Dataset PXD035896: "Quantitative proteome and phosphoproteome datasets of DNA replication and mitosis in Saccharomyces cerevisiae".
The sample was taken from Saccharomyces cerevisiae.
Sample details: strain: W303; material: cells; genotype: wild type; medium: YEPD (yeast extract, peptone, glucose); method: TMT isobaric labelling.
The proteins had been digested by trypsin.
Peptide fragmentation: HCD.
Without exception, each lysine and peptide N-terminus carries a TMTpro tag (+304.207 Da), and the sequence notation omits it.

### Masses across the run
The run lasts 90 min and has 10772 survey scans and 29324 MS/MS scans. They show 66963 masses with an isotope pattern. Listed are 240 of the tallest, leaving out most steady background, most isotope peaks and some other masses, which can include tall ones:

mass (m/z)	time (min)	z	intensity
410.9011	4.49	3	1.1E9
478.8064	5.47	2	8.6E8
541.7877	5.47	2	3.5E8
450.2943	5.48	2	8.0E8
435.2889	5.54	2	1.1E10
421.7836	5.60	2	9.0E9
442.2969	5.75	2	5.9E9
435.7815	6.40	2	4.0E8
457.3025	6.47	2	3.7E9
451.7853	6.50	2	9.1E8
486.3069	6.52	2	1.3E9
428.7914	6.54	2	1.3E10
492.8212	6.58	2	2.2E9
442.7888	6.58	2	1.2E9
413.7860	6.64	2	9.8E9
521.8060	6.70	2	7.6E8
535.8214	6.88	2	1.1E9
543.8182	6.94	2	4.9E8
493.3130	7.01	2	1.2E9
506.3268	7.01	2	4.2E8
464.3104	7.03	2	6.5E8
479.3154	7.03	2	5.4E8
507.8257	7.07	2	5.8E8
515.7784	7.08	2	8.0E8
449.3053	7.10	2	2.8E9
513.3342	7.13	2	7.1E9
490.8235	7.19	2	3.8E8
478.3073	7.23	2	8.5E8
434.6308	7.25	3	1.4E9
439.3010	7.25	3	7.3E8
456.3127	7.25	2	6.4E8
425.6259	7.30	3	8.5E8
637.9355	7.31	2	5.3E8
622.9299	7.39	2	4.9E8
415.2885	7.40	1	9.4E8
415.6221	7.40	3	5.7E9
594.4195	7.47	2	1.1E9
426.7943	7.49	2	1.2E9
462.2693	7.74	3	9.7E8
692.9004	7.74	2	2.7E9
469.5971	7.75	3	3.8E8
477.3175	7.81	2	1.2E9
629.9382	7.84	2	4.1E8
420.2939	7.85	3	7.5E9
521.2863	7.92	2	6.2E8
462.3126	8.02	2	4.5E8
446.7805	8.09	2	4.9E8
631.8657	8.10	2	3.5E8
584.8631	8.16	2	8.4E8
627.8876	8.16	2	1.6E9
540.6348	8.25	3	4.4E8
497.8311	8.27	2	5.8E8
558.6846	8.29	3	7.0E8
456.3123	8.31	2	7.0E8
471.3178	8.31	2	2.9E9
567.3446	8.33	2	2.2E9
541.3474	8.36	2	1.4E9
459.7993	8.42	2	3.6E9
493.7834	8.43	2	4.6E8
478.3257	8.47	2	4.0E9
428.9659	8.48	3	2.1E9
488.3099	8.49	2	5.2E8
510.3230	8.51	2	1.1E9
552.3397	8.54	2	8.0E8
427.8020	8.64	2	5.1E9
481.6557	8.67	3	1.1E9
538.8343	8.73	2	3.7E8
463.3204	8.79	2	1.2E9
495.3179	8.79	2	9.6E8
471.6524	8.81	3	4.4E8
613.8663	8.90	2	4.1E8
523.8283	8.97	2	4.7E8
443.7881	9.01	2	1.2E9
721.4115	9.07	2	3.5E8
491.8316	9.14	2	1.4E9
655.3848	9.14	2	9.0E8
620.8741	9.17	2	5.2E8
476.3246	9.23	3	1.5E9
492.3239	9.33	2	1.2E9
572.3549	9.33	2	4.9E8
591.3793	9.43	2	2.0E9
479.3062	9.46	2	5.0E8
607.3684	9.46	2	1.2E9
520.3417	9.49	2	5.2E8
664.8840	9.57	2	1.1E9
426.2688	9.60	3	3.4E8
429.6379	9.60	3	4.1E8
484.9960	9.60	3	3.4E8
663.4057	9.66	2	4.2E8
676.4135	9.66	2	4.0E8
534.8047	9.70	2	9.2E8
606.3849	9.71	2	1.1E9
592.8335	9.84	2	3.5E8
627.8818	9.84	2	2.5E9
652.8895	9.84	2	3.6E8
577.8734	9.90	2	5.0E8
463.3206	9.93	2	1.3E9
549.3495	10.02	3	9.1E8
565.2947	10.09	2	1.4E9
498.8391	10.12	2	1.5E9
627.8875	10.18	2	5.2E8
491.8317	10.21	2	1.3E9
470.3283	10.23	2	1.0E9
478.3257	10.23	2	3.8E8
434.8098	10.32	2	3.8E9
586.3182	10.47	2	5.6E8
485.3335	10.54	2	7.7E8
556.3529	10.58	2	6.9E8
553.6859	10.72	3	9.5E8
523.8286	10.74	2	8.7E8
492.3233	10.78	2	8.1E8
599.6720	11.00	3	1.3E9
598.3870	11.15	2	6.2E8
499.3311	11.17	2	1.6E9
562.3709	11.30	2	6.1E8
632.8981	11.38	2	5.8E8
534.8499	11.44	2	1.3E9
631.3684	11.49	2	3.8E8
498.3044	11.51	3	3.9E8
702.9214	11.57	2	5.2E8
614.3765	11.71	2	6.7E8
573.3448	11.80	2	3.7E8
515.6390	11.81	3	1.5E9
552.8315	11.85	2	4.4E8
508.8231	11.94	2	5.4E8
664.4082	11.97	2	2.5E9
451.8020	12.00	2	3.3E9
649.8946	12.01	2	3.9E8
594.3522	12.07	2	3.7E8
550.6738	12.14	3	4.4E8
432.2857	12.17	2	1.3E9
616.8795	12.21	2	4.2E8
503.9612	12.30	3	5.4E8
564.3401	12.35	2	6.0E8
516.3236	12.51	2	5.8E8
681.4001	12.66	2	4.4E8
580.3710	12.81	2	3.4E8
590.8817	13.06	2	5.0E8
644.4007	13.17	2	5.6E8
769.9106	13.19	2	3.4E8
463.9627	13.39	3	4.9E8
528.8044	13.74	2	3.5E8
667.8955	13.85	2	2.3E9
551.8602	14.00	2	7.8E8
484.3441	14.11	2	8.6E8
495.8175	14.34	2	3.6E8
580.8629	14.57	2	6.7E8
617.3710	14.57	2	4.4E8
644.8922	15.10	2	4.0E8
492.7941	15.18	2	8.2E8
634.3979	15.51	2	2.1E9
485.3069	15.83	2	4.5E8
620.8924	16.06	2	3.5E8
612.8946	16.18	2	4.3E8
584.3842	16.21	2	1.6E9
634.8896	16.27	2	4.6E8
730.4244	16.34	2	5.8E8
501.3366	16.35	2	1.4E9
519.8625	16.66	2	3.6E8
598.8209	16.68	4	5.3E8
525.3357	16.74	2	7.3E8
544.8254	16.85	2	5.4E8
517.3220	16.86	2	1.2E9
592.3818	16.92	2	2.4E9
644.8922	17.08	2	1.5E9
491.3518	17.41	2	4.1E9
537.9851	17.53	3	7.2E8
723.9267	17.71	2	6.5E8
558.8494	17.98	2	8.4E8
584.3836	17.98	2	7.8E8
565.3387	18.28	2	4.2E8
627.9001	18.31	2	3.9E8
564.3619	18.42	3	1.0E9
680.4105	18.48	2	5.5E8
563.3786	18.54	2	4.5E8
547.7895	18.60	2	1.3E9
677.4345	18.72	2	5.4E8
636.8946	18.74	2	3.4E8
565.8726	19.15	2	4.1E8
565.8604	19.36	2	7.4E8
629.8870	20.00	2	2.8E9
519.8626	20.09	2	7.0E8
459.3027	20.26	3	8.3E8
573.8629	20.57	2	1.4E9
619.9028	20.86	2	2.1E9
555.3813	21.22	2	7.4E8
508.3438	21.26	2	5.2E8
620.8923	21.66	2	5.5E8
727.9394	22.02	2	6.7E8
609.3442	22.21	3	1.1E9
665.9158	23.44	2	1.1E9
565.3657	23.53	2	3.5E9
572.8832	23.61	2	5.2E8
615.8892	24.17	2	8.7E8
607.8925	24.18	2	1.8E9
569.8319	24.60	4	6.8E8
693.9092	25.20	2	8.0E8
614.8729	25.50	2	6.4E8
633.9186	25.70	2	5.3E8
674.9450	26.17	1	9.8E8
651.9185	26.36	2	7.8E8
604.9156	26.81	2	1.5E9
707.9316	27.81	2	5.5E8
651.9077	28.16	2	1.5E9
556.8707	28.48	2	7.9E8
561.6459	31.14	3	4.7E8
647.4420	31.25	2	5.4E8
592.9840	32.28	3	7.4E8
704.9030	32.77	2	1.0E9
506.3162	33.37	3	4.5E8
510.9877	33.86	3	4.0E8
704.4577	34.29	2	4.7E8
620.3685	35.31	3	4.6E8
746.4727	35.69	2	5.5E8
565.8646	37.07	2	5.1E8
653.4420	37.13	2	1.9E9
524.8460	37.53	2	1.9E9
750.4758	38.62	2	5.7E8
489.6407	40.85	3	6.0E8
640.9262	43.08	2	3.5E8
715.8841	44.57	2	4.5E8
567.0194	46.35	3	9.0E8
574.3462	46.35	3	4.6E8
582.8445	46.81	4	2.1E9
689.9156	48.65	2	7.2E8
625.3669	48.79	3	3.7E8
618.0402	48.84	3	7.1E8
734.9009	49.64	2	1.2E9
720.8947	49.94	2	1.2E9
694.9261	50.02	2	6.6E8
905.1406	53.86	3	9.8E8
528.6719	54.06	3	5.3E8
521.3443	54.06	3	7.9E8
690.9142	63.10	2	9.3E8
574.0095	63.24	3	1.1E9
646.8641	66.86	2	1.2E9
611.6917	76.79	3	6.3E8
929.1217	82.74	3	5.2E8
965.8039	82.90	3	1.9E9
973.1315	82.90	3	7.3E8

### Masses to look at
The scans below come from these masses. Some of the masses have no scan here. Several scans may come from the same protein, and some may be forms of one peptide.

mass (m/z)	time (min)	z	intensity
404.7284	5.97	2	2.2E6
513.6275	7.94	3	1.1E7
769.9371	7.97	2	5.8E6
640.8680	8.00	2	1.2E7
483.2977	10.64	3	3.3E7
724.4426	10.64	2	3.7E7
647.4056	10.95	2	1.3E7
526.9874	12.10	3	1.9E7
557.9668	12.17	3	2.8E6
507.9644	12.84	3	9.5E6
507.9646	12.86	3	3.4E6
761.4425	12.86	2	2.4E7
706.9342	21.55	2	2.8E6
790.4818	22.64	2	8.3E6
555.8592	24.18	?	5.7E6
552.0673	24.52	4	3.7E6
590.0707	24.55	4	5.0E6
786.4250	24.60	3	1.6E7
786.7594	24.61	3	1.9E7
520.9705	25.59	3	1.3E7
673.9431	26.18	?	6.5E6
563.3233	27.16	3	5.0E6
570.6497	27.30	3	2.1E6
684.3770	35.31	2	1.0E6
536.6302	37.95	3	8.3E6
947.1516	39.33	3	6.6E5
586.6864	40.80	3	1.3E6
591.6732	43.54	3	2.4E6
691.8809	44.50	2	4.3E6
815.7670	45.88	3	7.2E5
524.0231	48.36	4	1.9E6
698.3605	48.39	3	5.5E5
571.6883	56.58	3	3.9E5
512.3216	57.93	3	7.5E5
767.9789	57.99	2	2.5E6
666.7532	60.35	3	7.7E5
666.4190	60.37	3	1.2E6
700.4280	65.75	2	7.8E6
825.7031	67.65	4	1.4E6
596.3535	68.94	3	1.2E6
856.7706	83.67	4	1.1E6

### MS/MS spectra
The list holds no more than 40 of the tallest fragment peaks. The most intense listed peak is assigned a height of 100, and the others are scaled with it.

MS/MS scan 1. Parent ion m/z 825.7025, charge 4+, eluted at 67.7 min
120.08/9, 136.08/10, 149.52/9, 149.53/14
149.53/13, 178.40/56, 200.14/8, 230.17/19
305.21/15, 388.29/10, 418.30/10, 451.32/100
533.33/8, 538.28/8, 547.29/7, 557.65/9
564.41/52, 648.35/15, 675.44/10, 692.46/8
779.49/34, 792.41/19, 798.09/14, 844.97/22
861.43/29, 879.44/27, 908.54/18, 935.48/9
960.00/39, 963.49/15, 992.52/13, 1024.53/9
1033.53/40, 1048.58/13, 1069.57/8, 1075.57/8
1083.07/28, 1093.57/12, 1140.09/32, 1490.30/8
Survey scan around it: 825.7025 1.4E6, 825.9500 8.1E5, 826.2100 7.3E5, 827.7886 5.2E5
Matches:
* LDDSGSLTYKDDFVNLESQLK (confidence 0.99)
What each peak is:
120.08,imm. F
136.08,imm. Y
305.21,intact tag
418.30,b1
451.32,y1
533.33,b2
564.41,y2
648.35,b3
675.44,y3-NH3
692.46,y3
779.49,y4
792.41,b5
844.97,b10²⁺
861.43,b6-H2O
879.44,b6
908.54,y5
960.00,b12²⁺
992.52,b7
1024.53,b13-H2O²⁺
1033.53,b13²⁺
1075.57,b8-H2O
1083.07,b14²⁺
1093.57,b8
1140.09,b15²⁺

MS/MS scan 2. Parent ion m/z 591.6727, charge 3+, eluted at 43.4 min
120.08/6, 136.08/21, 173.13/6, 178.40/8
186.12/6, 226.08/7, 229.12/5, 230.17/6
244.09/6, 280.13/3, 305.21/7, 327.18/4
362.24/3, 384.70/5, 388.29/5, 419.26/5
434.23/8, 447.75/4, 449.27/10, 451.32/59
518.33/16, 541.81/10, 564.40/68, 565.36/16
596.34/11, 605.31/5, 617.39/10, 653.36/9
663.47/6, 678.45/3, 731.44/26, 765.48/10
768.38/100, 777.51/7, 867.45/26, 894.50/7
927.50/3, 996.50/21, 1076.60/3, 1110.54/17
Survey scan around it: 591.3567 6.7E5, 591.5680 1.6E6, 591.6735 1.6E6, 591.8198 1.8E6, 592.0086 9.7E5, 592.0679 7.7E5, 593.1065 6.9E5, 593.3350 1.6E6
Matches:
* GSFGDVENVLK (confidence 0.99)
What each peak is:
120.08,imm. F
226.08,int(EN-H2O)
229.12,int(VE)
244.09,int(EN)
305.21,intact tag
362.24,b1
449.27,b2
451.32,y1
564.40,y2
596.34,b3
653.36,b4
663.47,y3
768.38,b5
777.51,y4
867.45,b6
996.50,b7
1110.54,b8

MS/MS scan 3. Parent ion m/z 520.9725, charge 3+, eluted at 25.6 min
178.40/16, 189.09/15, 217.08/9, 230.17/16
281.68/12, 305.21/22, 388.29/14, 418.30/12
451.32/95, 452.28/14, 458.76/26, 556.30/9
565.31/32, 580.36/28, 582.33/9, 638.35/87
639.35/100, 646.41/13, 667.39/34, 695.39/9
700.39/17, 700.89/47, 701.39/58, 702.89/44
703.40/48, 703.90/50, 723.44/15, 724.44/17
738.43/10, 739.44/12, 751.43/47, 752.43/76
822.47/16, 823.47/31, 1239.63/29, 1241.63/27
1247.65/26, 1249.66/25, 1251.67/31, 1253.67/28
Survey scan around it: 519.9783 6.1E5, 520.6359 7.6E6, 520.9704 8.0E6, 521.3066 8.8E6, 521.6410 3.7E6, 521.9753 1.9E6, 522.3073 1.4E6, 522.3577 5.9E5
Matches:
* FEGLAASEK selected as M+1 (confidence 0.99)
What each peak is:
281.68,y2-H2O²⁺
305.21,intact tag
451.32,y1
452.28,b1
580.36,y2
638.35,b3
639.35,b3 13C
667.39,y3
723.44,a4
724.44,a4 13C
738.43,y4
739.44,y4 13C
751.43,b4
752.43,b4 13C
822.47,b5
823.47,b5 13C

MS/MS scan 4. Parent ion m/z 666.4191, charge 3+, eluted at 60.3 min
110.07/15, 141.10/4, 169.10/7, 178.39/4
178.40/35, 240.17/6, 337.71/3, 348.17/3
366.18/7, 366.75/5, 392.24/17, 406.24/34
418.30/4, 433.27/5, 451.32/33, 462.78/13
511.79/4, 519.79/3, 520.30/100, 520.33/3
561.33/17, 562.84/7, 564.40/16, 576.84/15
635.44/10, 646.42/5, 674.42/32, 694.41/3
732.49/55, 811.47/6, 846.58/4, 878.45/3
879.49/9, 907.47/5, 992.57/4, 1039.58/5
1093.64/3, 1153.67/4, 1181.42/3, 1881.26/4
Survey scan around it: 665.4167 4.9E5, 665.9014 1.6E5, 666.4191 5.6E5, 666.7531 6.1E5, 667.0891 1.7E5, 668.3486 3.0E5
Matches:
* QQLHLDLLPAIK (confidence 0.99)
What each peak is:
110.07,imm. H
141.10,int(PA-CO)
169.10,int(PA)
366.18,int(HLD)
366.75,y4²⁺
406.24,b4²⁺
433.27,b1
451.32,y1
462.78,b5²⁺
511.79,b6-NH3²⁺
520.30,b6²⁺
561.33,b2
564.40,y2
576.84,b7²⁺
635.44,y3
646.42,a3
674.42,b3
732.49,y4
811.47,b4
1039.58,b6

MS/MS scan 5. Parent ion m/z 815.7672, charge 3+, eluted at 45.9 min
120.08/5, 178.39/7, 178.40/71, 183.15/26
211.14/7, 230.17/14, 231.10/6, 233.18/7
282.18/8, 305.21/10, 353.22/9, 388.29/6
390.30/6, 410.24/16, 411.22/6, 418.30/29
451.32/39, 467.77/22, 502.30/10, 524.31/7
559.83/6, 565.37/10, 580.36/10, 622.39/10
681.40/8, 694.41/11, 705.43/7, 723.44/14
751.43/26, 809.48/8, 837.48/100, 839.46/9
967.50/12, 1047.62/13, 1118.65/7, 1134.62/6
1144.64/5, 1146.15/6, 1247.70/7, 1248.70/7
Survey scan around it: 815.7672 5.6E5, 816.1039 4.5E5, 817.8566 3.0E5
Matches:
* LFGTNPIAETEESGNEK selected as M+1 (confidence 0.99)
What each peak is:
120.08,imm. F
183.15,int(PI-CO)
211.14,int(PI)
231.10,int(ET)
282.18,int(PIA)
305.21,intact tag
390.30,a1
411.22,y5-NH3²⁺
418.30,b1
451.32,y1
565.37,b2
580.36,y2
622.39,b3
694.41,y3
705.43,b4-H2O
723.44,b4
751.43,y4
809.48,a5
837.48,b5
967.50,y6
1047.62,b7
1118.65,b8
1247.70,b9
1248.70,b9 13C

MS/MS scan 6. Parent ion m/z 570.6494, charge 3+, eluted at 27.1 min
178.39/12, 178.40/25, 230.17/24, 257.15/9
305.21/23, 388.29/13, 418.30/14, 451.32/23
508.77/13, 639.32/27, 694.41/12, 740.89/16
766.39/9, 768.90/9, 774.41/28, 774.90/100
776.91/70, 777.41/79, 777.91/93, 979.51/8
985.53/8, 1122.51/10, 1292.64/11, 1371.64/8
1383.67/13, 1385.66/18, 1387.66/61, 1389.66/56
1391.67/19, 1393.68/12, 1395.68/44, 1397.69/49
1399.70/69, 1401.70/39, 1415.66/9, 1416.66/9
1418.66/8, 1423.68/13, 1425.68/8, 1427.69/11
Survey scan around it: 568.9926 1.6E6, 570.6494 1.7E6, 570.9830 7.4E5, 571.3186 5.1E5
Matches: none found

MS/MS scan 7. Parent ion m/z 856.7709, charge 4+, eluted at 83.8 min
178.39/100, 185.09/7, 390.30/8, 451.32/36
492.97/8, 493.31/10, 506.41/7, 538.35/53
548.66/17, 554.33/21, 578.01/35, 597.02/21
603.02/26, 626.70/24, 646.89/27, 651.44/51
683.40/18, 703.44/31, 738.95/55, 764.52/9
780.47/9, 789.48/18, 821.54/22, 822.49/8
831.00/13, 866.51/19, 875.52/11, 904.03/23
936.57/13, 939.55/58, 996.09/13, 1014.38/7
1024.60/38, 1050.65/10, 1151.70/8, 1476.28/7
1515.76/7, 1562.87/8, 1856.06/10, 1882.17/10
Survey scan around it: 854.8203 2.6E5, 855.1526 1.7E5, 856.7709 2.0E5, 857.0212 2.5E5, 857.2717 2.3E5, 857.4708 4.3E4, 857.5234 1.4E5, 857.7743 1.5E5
Matches:
* GKPNSTVLATTAGALGLLTLDGIISK (confidence 0.99)
What each peak is:
451.32,y1
538.35,y2
646.89,b7²⁺
651.44,y3
703.44,b8²⁺
738.95,b9²⁺
764.52,y4
780.47,b10-H2O²⁺
789.48,b10²⁺
821.54,y5
831.00,b11-H2O²⁺
866.51,b12-H2O²⁺
875.52,b12²⁺
904.03,b13²⁺
936.57,y6
939.55,b14²⁺
996.09,b15²⁺
1024.60,b16²⁺

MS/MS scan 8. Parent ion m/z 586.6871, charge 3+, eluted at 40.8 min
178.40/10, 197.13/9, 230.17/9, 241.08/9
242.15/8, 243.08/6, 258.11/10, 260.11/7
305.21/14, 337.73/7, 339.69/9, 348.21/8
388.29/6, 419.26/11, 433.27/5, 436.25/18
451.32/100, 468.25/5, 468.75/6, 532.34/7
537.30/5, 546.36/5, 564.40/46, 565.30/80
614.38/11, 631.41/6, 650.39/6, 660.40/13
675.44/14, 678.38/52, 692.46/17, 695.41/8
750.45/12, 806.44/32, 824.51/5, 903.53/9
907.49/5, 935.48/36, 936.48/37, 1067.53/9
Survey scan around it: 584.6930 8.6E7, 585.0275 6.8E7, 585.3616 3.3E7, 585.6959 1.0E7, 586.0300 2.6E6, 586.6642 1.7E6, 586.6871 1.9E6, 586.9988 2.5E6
Matches:
* NLQLELQYK selected as M+1 (confidence 0.98)
What each peak is:
305.21,intact tag
419.26,b1
451.32,y1
532.34,b2
614.38,y2
660.40,b3

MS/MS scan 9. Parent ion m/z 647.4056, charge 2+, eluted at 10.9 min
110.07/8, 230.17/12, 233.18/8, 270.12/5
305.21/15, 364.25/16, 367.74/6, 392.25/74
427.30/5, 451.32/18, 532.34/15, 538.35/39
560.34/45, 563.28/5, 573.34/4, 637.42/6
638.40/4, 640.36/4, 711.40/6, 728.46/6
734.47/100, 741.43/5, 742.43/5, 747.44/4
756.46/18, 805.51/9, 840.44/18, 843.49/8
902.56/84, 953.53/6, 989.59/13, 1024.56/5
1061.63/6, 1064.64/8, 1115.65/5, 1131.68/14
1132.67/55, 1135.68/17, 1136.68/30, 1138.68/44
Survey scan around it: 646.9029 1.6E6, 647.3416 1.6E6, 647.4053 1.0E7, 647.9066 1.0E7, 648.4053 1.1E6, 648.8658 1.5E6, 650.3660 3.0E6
Matches:
* SPAPVSK (confidence 0.99)
What each peak is:
305.21,intact tag
364.25,a1
367.74,y4²⁺
392.25,b1
451.32,y1
532.34,a3
538.35,y2
560.34,b3
637.42,y3
638.40,prec-H2O²⁺
728.46,a5
734.47,y4
756.46,b5
805.51,y5
843.49,b6
902.56,y6

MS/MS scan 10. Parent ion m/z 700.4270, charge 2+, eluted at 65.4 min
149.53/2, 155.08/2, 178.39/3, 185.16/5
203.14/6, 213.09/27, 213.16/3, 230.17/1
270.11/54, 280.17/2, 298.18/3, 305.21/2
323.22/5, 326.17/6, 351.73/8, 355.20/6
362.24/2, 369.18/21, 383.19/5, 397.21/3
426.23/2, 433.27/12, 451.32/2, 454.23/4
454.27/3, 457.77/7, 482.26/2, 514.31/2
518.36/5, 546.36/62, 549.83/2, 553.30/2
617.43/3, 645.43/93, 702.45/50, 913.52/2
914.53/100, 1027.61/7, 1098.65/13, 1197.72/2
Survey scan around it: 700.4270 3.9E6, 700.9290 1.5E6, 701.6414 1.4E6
Matches:
* GAIVGPDLAVLA (confidence 0.99)
What each peak is:
155.08,int(GP)
185.16,int(IV-CO)
203.14,y2
213.09,int(PD)
213.16,int(IV)
270.11,int(GPD)
305.21,intact tag
326.17,int(PDL)
362.24,b1
369.18,int(VGPD)
383.19,int(GPDL)
397.21,int(PDLA)
433.27,b2
518.36,a3
546.36,b3
617.43,a4
645.43,b4
702.45,b5
914.53,b7
1027.61,b8
1098.65,b9
1197.72,b10

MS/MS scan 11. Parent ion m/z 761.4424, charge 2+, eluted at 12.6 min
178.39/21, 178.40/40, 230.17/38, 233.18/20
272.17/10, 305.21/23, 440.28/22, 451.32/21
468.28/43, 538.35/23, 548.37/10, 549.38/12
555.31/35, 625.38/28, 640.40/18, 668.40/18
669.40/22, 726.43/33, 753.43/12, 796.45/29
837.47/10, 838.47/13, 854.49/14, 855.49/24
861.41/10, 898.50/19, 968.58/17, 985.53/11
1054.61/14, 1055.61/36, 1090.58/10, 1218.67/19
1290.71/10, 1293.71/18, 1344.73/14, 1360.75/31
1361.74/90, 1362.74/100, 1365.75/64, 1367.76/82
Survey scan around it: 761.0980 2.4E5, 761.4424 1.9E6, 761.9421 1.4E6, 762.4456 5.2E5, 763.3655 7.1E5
Matches:
* YSIQTSSK (confidence 0.99)
What each peak is:
305.21,intact tag
440.28,a1
451.32,y1
468.28,b1
538.35,y2
555.31,b2
625.38,y3
640.40,a3
668.40,b3
726.43,y4
796.45,b4
837.47,y5-NH3
854.49,y5
1054.61,y7

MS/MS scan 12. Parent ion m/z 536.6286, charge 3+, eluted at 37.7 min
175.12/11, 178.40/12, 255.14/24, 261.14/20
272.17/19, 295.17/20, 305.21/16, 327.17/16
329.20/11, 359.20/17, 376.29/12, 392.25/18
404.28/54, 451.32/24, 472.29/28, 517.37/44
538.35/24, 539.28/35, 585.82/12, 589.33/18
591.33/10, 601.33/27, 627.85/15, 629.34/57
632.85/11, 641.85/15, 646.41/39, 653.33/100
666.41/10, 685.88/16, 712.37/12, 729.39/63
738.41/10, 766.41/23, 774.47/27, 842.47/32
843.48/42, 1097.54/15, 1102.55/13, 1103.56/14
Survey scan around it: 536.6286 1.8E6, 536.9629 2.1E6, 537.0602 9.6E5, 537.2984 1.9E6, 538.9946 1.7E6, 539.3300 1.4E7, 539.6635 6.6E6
Matches:
* SM(+15.99)NLLQELSPR (confidence 0.99)
What each peak is:
175.12,y1
255.14,y2-NH3
272.17,y2
305.21,intact tag
359.20,y3
392.25,b1
472.29,y4
539.28,b2
589.33,b3-CH4SO
601.33,y5
653.33,b3
712.37,y6-NH3
729.39,y6
738.41,a4
766.41,b4
842.47,y7

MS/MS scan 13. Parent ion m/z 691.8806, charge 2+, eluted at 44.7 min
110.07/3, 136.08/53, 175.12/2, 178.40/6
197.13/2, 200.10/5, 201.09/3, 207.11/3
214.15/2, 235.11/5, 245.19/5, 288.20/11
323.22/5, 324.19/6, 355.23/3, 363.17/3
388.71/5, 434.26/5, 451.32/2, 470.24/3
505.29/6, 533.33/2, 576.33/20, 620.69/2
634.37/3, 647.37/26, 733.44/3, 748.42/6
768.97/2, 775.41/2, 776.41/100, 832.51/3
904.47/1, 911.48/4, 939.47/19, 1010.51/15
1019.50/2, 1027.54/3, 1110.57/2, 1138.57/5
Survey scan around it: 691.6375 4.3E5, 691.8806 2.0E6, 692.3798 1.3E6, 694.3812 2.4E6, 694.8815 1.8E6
Matches:
* EAAAEYAQLL (confidence 0.99)
What each peak is:
136.08,imm. Y
200.10,int(AQ)
201.09,int(AE)
207.11,int(YA-CO)
235.11,int(YA)
245.19,y2
355.23,y3-H2O
363.17,int(YAQ)
434.26,b1
505.29,b2
576.33,b3
647.37,b4
748.42,a5
776.41,b5
911.48,a6
939.47,b6
1010.51,b7
1110.57,a8
1138.57,b8

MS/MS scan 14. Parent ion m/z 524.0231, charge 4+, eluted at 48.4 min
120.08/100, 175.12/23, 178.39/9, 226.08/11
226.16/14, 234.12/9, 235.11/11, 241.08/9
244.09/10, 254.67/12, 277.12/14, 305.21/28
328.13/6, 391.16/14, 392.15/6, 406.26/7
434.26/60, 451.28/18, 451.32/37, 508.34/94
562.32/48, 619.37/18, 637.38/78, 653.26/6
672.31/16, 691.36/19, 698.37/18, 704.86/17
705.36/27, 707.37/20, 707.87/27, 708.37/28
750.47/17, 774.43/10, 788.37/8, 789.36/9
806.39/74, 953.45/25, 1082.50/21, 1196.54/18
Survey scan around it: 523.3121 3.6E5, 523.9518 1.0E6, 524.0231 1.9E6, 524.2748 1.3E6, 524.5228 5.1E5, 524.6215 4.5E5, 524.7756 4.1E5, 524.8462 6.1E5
Matches:
* EQEDFENFLEGK (confidence 0.99)
What each peak is:
120.08,imm. F
226.08,int(EN-H2O)
226.16,y1²⁺
244.09,int(EN)
254.67,y2²⁺
277.12,int(FE)
305.21,intact tag
391.16,int(FEN)
392.15,int(EDF)
406.26,a1
434.26,b1
451.32,y1
508.34,y2
562.32,b2
619.37,y3-H2O
637.38,y3
691.36,b3
750.47,y4
788.37,b4-H2O
789.36,b4-NH3
806.39,b4
953.45,b5
1082.50,b6
1196.54,b7

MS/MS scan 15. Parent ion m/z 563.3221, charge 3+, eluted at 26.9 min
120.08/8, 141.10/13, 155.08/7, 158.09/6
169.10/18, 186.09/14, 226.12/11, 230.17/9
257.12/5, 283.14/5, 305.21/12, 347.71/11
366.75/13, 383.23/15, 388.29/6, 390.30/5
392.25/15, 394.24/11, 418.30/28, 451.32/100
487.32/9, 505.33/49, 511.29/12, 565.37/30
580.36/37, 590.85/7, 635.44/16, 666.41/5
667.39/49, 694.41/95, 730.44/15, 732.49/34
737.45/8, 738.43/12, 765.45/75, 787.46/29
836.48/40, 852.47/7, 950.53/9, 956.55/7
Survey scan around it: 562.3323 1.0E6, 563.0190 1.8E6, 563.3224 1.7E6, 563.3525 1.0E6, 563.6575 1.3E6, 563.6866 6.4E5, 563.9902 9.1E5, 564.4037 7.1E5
Matches:
* LFEAANASEK (confidence 0.99)
What each peak is:
120.08,imm. F
158.09,int(AN-CO)
186.09,int(AN)
257.12,int(AAN)
305.21,intact tag
390.30,a1
418.30,b1
451.32,y1
565.37,b2
580.36,y2
666.41,a3
667.39,y3
694.41,b3
737.45,a4
738.43,y4
765.45,b4
836.48,b5
852.47,y5
950.53,b6

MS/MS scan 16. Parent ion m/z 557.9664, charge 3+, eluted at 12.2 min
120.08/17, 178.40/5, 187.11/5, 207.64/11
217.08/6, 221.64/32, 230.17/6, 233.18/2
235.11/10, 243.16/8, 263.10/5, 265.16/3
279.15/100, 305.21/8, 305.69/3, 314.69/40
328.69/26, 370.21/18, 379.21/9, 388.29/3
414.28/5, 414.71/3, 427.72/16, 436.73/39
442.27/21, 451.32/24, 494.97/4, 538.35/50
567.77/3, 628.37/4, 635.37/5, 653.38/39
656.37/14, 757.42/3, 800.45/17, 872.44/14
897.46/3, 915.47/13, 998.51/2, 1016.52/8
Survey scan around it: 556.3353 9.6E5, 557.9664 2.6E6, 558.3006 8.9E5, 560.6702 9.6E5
Matches:
* HDVTDFDSK (confidence 0.99)
What each peak is:
120.08,imm. F
217.08,int(TD)
221.64,b1²⁺
235.11,int(DF-CO)
263.10,int(DF)
279.15,b2²⁺
305.21,intact tag
328.69,b3²⁺
370.21,b4-H2O²⁺
379.21,b4²⁺
414.28,a1
427.72,b5-H2O²⁺
436.73,b5²⁺
442.27,b1
451.32,y1
538.35,y2
567.77,b7²⁺
628.37,a3
635.37,y3-H2O
653.38,y3
656.37,b3
757.42,b4
800.45,y4
872.44,b5
897.46,y5-H2O
915.47,y5
998.51,y6-H2O
1016.52,y6

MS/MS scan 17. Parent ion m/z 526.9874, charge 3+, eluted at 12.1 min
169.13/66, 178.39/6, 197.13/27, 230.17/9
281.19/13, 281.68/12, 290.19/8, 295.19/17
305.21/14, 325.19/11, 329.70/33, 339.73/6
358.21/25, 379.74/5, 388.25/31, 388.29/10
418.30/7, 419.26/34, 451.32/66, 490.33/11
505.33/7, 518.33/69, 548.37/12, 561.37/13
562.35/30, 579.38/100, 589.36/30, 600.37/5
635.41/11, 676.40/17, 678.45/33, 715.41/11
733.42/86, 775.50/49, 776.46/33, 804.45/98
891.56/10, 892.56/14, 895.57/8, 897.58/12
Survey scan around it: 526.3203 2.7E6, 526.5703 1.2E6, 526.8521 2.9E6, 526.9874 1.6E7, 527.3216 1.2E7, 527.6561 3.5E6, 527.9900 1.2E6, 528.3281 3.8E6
Matches:
* NVASGAPVQK (confidence 0.99)
What each peak is:
169.13,int(PV-CO)
197.13,int(PV)
281.68,y2-NH3²⁺
290.19,y2²⁺
305.21,intact tag
325.19,int(PVQ)
339.73,y3²⁺
379.74,y4-NH3²⁺
388.25,y4²⁺
419.26,b1
451.32,y1
490.33,a2
518.33,b2
561.37,a3
562.35,y2-NH3
579.38,y2
589.36,b3
676.40,b4
678.45,y3
715.41,b5-H2O
733.42,b5
775.50,y4
776.46,a6
804.45,b6

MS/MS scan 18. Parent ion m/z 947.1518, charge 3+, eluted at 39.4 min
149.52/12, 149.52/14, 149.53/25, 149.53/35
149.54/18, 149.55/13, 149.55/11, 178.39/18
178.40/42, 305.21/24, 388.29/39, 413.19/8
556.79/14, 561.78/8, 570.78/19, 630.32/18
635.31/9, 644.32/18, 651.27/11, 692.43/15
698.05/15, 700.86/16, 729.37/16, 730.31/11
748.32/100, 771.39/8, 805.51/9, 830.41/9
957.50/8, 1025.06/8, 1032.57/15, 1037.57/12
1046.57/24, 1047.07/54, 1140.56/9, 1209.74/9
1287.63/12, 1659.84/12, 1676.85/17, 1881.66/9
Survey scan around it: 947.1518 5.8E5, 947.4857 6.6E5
Matches:
* RDSEFNSFLGTTKPPSMTES (confidence 0.90)
What each peak is:
305.21,intact tag
413.19,int(PPSM)
561.78,b7-H2O²⁺
570.78,b7²⁺
635.31,b8-H2O²⁺
644.32,b8²⁺
651.27,y6
692.43,int(GTTK)
700.86,b9²⁺
729.37,b10²⁺
730.31,y7-H2O
748.32,y7
830.41,b12²⁺
1037.57,b13-H2O²⁺
1046.57,b13²⁺
1047.07,b13²⁺ 13C
1140.56,b7
1287.63,b8
1659.84,b12

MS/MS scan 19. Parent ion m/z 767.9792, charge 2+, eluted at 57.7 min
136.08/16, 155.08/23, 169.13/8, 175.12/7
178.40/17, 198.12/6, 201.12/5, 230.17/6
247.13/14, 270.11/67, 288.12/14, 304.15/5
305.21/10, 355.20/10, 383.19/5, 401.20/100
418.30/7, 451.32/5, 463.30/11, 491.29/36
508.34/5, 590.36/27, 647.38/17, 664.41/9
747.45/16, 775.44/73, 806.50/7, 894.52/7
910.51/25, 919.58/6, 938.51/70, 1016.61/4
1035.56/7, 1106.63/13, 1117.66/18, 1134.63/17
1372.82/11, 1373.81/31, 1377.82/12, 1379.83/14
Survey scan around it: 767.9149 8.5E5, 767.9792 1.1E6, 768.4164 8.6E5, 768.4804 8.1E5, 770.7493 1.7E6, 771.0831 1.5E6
Matches:
* ITTSVLQTIVR (confidence 0.90)
What each peak is:
175.12,y1
305.21,intact tag
418.30,b1
806.50,b5
919.58,b6
1016.61,y9
1117.66,y10

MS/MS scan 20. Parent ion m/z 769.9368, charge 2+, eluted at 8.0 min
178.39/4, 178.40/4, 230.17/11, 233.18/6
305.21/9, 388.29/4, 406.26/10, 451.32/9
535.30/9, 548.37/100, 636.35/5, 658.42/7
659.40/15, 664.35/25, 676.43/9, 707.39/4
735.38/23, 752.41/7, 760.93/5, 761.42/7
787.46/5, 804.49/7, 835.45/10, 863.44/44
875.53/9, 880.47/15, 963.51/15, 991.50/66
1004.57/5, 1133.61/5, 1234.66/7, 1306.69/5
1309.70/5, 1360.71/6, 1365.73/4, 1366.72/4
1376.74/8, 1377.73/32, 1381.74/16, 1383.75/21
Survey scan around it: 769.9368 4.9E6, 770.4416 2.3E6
Matches:
* TEEAQQPK (confidence 0.99)
What each peak is:
305.21,intact tag
406.26,b1
451.32,y1
535.30,b2
548.37,y2
636.35,a3
658.42,y3-H2O
659.40,y3-NH3
664.35,b3
676.43,y3
707.39,a4
735.38,b4
760.93,prec-H2O²⁺
761.42,prec-NH3²⁺
787.46,y4-NH3
804.49,y4
835.45,a5
863.44,b5
875.53,y5
963.51,a6
991.50,b6
1004.57,y6
1133.61,y7

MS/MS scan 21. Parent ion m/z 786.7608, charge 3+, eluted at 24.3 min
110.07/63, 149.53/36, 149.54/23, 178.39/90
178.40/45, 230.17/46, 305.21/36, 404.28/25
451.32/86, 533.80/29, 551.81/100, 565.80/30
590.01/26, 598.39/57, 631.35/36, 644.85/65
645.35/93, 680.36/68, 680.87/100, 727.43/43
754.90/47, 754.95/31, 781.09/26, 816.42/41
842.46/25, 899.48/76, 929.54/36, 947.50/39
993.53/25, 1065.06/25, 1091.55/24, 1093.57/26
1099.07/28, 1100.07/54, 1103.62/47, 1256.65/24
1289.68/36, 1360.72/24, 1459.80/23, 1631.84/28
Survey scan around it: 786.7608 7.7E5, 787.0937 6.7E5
Matches:
* RIGQEVDGEAVGDEFK selected as M+1 (confidence 0.99)
What each peak is:
305.21,intact tag
451.32,y1
551.81,b7²⁺
598.39,y2
644.85,b9²⁺
645.35,b9²⁺ 13C
680.36,b10²⁺
680.87,b10²⁺ 13C
727.43,y3
842.46,y4
899.48,y5

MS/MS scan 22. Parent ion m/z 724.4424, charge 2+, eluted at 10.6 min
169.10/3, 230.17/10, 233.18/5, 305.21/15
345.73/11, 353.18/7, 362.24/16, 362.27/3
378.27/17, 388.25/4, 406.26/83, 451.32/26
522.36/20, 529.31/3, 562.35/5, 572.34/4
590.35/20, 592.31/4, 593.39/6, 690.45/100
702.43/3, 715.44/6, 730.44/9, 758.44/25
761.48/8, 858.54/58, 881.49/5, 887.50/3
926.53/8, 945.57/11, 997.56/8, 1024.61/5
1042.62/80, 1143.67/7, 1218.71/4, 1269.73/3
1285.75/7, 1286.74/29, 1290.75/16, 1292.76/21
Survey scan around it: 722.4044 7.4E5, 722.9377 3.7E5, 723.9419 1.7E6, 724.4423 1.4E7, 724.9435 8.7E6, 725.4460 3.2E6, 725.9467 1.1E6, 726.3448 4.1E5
Matches:
* TPSPAPAAK (confidence 0.99)
What each peak is:
169.10,int(PA)
305.21,intact tag
345.73,y4²⁺
353.18,int(PSPA)
378.27,a1
406.26,b1
451.32,y1
522.36,y2
562.35,a3
572.34,b3-H2O
590.35,b3
593.39,y3
690.45,y4
715.44,prec-H2O²⁺
730.44,a5
758.44,b5
761.48,y5
858.54,y6
926.53,b7
945.57,y7
997.56,b8
1024.61,y8-H2O
1042.62,y8

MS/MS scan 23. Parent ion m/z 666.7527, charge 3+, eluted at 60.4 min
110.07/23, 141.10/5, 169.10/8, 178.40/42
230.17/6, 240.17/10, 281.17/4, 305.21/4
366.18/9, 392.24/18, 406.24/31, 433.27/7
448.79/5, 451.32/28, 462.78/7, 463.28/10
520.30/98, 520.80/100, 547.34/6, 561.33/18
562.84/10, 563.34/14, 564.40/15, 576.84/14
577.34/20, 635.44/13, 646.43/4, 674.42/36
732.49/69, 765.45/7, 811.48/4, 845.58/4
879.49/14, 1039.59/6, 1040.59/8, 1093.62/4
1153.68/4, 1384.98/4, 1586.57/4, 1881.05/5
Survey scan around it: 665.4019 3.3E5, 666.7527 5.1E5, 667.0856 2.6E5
Matches:
* QQLHLDLLPAIK selected as M+1 (confidence 0.99)
What each peak is:
110.07,imm. H
141.10,int(PA-CO)
169.10,int(PA)
305.21,intact tag
366.18,int(HLD)
406.24,b4²⁺
433.27,b1
451.32,y1
462.78,b5²⁺
463.28,b5²⁺ 13C
520.30,b6²⁺
520.80,b6²⁺ 13C
561.33,b2
564.40,y2
576.84,b7²⁺
577.34,b7²⁺ 13C
635.44,y3
646.43,a3
674.42,b3
732.49,y4
765.45,b11-NH3²⁺
811.48,b4
845.58,y5
1039.59,b6
1040.59,b6 13C

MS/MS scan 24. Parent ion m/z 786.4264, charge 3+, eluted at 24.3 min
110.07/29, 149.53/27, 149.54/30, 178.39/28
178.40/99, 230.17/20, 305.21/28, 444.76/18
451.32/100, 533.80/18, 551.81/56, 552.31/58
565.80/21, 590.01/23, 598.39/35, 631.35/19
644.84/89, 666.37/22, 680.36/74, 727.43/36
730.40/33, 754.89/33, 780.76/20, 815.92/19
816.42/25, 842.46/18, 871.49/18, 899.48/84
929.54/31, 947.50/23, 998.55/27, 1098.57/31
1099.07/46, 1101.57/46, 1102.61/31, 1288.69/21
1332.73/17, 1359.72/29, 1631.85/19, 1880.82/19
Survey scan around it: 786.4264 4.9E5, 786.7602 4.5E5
Matches:
* RIGQEVDGEAVGDEFK (confidence 0.99)
What each peak is:
305.21,intact tag
444.76,b5²⁺
451.32,y1
551.81,b7²⁺
552.31,b7²⁺ 13C
598.39,y2
644.84,b9²⁺
680.36,b10²⁺
727.43,y3
815.92,b13²⁺
816.42,b13²⁺ 13C
842.46,y4
871.49,b5-NH3
899.48,y5
998.55,y6
1102.61,b7
1288.69,b9
1359.72,b10

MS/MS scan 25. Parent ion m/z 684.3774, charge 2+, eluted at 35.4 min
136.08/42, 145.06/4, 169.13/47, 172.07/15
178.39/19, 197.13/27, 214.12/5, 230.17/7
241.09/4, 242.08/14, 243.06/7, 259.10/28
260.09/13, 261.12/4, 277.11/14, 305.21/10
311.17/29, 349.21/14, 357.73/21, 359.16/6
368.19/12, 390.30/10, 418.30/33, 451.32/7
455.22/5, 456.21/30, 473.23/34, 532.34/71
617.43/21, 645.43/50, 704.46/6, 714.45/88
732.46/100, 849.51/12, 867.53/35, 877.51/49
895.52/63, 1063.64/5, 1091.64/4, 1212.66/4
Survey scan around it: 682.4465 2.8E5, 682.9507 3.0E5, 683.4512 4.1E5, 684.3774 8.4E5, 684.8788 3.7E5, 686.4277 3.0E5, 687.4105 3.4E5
Matches:
* LNISYPVNGS (confidence 0.99)
What each peak is:
136.08,imm. Y
145.06,y2-H2O
169.13,int(PV-CO)
172.07,int(NG)
197.13,int(PV)
214.12,int(VN)
259.10,y3-H2O
260.09,y3-NH3
261.12,int(YP)
277.11,y3
305.21,intact tag
311.17,int(PVN)
359.16,y4-NH3
368.19,int(PVNG)
390.30,a1
418.30,b1
455.22,y5-H2O
456.21,y5-NH3
473.23,y5
532.34,b2
617.43,a3
645.43,b3
704.46,a4
714.45,b4-H2O
732.46,b4
867.53,a5
877.51,b5-H2O
895.52,b5
1063.64,a7
1091.64,b7

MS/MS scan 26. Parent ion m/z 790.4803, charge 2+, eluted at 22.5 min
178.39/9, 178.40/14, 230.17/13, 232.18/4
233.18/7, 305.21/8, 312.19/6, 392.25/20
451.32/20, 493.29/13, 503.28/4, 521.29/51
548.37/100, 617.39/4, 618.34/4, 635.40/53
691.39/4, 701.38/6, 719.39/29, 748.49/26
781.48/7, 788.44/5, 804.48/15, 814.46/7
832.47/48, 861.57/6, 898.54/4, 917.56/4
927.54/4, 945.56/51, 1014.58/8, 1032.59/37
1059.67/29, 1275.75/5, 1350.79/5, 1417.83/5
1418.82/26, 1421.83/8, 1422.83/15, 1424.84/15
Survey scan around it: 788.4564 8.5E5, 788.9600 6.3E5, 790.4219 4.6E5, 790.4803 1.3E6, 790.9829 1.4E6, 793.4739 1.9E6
Matches:
* SEPTIISPK (confidence 0.99)
What each peak is:
305.21,intact tag
312.19,int(PTI)
392.25,b1
451.32,y1
493.29,a2
503.28,b2-H2O
521.29,b2
548.37,y2
617.39,y3-H2O
618.34,b3
635.40,y3
691.39,a4
701.38,b4-H2O
719.39,b4
748.49,y4
781.48,prec-H2O²⁺
804.48,a5
814.46,b5-H2O
832.47,b5
861.57,y5
917.56,a6
927.54,b6-H2O
945.56,b6
1014.58,b7-H2O
1032.59,b7
1059.67,y7

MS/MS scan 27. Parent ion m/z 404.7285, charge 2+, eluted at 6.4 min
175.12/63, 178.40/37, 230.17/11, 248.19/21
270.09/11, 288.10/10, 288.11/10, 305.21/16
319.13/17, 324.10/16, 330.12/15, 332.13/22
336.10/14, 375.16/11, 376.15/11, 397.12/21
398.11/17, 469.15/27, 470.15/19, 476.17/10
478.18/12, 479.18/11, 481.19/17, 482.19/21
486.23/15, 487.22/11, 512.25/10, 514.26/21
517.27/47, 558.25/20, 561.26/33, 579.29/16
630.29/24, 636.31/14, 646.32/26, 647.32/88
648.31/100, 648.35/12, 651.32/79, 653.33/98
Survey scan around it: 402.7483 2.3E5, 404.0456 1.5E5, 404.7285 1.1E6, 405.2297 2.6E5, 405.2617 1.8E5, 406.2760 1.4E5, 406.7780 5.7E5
Matches: unknown

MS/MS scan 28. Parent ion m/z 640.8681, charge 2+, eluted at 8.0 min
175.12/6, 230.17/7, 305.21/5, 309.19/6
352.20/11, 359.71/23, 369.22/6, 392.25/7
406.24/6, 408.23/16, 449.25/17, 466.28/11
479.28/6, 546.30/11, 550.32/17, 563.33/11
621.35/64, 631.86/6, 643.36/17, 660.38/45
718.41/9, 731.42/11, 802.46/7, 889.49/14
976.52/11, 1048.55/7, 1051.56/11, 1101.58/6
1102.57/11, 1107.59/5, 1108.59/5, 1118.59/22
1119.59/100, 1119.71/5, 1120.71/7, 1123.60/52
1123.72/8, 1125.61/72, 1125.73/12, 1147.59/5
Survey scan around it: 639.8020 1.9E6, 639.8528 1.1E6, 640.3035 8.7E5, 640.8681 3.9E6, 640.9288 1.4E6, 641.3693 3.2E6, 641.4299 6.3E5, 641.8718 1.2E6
Matches:
* SSAAPPPPPR (confidence 0.99)
What each peak is:
175.12,y1
305.21,intact tag
352.20,y3-NH3
369.22,y3
392.25,b1
449.25,y4-NH3
466.28,y4
479.28,b2
546.30,y5-NH3
550.32,b3
563.33,y5
621.35,b4
631.86,prec-H2O²⁺
643.36,y6-NH3
660.38,y6
718.41,b5
731.42,y7
802.46,y8
889.49,y9

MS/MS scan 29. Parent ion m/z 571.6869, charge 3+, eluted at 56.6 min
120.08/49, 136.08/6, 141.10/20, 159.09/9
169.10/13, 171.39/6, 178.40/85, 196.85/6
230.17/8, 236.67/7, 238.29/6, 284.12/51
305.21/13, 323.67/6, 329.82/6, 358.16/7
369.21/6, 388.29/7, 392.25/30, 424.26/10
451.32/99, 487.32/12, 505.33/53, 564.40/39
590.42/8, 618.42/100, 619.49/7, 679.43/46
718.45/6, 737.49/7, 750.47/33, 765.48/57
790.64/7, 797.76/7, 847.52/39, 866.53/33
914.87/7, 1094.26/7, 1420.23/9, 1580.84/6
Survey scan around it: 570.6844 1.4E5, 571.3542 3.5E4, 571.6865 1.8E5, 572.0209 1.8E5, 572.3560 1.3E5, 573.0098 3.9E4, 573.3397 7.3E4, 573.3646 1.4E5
Matches:
* SILFTPADIK (confidence 0.99)
What each peak is:
120.08,imm. F
141.10,int(PA-CO)
169.10,int(PA)
284.12,int(PAD)
305.21,intact tag
392.25,b1
424.26,y5²⁺
451.32,y1
487.32,b2-H2O
505.33,b2
564.40,y2
590.42,a3
618.42,b3
679.43,y3
737.49,a4
750.47,y4
765.48,b4
847.52,y5
866.53,b5

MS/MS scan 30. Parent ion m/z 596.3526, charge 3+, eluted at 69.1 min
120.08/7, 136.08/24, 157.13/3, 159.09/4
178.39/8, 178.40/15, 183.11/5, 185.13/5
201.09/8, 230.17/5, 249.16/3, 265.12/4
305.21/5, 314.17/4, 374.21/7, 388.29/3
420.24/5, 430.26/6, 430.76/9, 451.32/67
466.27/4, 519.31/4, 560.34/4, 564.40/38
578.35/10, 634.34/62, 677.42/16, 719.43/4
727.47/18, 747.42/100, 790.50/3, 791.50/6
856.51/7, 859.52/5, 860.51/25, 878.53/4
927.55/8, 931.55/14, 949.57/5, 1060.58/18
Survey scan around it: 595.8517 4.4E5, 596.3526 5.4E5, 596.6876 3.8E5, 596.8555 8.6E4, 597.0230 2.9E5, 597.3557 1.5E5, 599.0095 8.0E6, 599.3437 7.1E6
Matches:
* DVDIIAEYLK (confidence 0.99)
What each peak is:
136.08,imm. Y
157.13,int(IA-CO)
185.13,int(IA)
201.09,int(AE)
305.21,intact tag
314.17,int(IAE)
420.24,b1
451.32,y1
519.31,b2
564.40,y2
634.34,b3
719.43,a4
727.47,y3
747.42,b4
856.51,y4
860.51,b5
927.55,y5
931.55,b6
1060.58,b7

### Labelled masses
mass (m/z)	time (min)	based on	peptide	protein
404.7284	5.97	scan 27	unlabelled	-
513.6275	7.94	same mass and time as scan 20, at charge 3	TEEAQQPK	a variant or close relative of ABP1
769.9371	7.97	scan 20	TEEAQQPK	a variant or close relative of ABP1
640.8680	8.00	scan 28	SSAAPPPPPR	ABP1
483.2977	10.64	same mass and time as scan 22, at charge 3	TPSPAPAAK	ABP1
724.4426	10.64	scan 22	TPSPAPAAK	ABP1
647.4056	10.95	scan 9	SPAPVSK	ABP1
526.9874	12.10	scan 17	NVASGAPVQK	ABP1
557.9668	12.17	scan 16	HDVTDFDSK	MRP8
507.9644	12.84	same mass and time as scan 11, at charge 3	YSIQTSSK	ABP1
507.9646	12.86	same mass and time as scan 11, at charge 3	YSIQTSSK	ABP1
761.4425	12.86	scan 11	YSIQTSSK	ABP1
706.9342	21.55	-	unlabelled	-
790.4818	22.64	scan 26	SEPTIISPK	ABP1
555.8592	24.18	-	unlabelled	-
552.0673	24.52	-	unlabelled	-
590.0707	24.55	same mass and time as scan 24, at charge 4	RIGQEVDGEAVGDEFK	RPS6A
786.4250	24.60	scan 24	RIGQEVDGEAVGDEFK	RPS6A
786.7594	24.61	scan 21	RIGQEVDGEAVGDEFK selected as M+1	RPS6A
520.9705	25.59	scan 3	FEGLAASEK selected as M+1	ABP1
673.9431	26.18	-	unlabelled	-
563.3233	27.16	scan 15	LFEAANASEK	MRPL28
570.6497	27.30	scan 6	unlabelled	-
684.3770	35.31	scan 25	LNISYPVNGS	RPS6A
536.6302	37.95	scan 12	SM(+15.99)NLLQELSPR	MRPL28
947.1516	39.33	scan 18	RDSEFNSFLGTTKPPSMTES	ABP1
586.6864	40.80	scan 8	NLQLELQYK selected as M+1	MRPL28
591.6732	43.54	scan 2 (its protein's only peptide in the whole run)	GSFGDVENVLK	MAS2 (rests on one peptide)
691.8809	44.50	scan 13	EAAAEYAQLL	RPS6A
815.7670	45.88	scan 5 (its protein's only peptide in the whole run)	LFGTNPIAETEESGNEK selected as M+1	NOP12 (rests on one peptide)
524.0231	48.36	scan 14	EQEDFENFLEGK	MRP8
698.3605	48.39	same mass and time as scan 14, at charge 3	EQEDFENFLEGK	MRP8
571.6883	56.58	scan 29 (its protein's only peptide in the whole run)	SILFTPADIK	KIN28 (rests on one peptide)
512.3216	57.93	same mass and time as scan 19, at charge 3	ITTSVLQTIVR	ECM38
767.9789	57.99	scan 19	ITTSVLQTIVR	ECM38
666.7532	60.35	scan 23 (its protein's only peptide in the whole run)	QQLHLDLLPAIK selected as M+1	BPL1 (rests on one peptide)
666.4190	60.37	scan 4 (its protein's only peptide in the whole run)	QQLHLDLLPAIK	BPL1 (rests on one peptide)
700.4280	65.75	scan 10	GAIVGPDLAVLA	RPS6A
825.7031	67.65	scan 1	LDDSGSLTYKDDFVNLESQLK	GAS3
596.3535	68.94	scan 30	DVDIIAEYLK	ECM38
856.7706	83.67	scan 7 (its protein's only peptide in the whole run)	GKPNSTVLATTAGALGLLTLDGIISK	OM14 (rests on one peptide)

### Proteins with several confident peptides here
- Scans 3, 9, 11, 17, 18, 20, 22, 26 and 28: 9 peptides of Actin-binding protein (ABP1, P15891) or of its close relatives.
- Scans 8, 12 and 15: 3 peptides of Large ribosomal subunit protein mL40 (MRPL28, P36527). These scans cover residues 88-96 and 101-121 of its 147 residues.
- Scans 10, 13, 21, 24 and 25: 4 peptides of Small ribosomal subunit protein eS6A (RPS6A, P0CX37). These scans cover residues 3-12, 31-46, 99-110 and 203-212 of its 236 residues.
- Scans 14 and 16: 2 peptides of Uncharacterized protein MRP8 (MRP8, P35719). These scans cover residues 43-51 and 160-171 of its 219 residues.
- Scans 19 and 30: 2 peptides of Glutathione hydrolase proenzyme (ECM38, Q05902). These scans cover residues 60-69 and 566-576 of its 660 residues.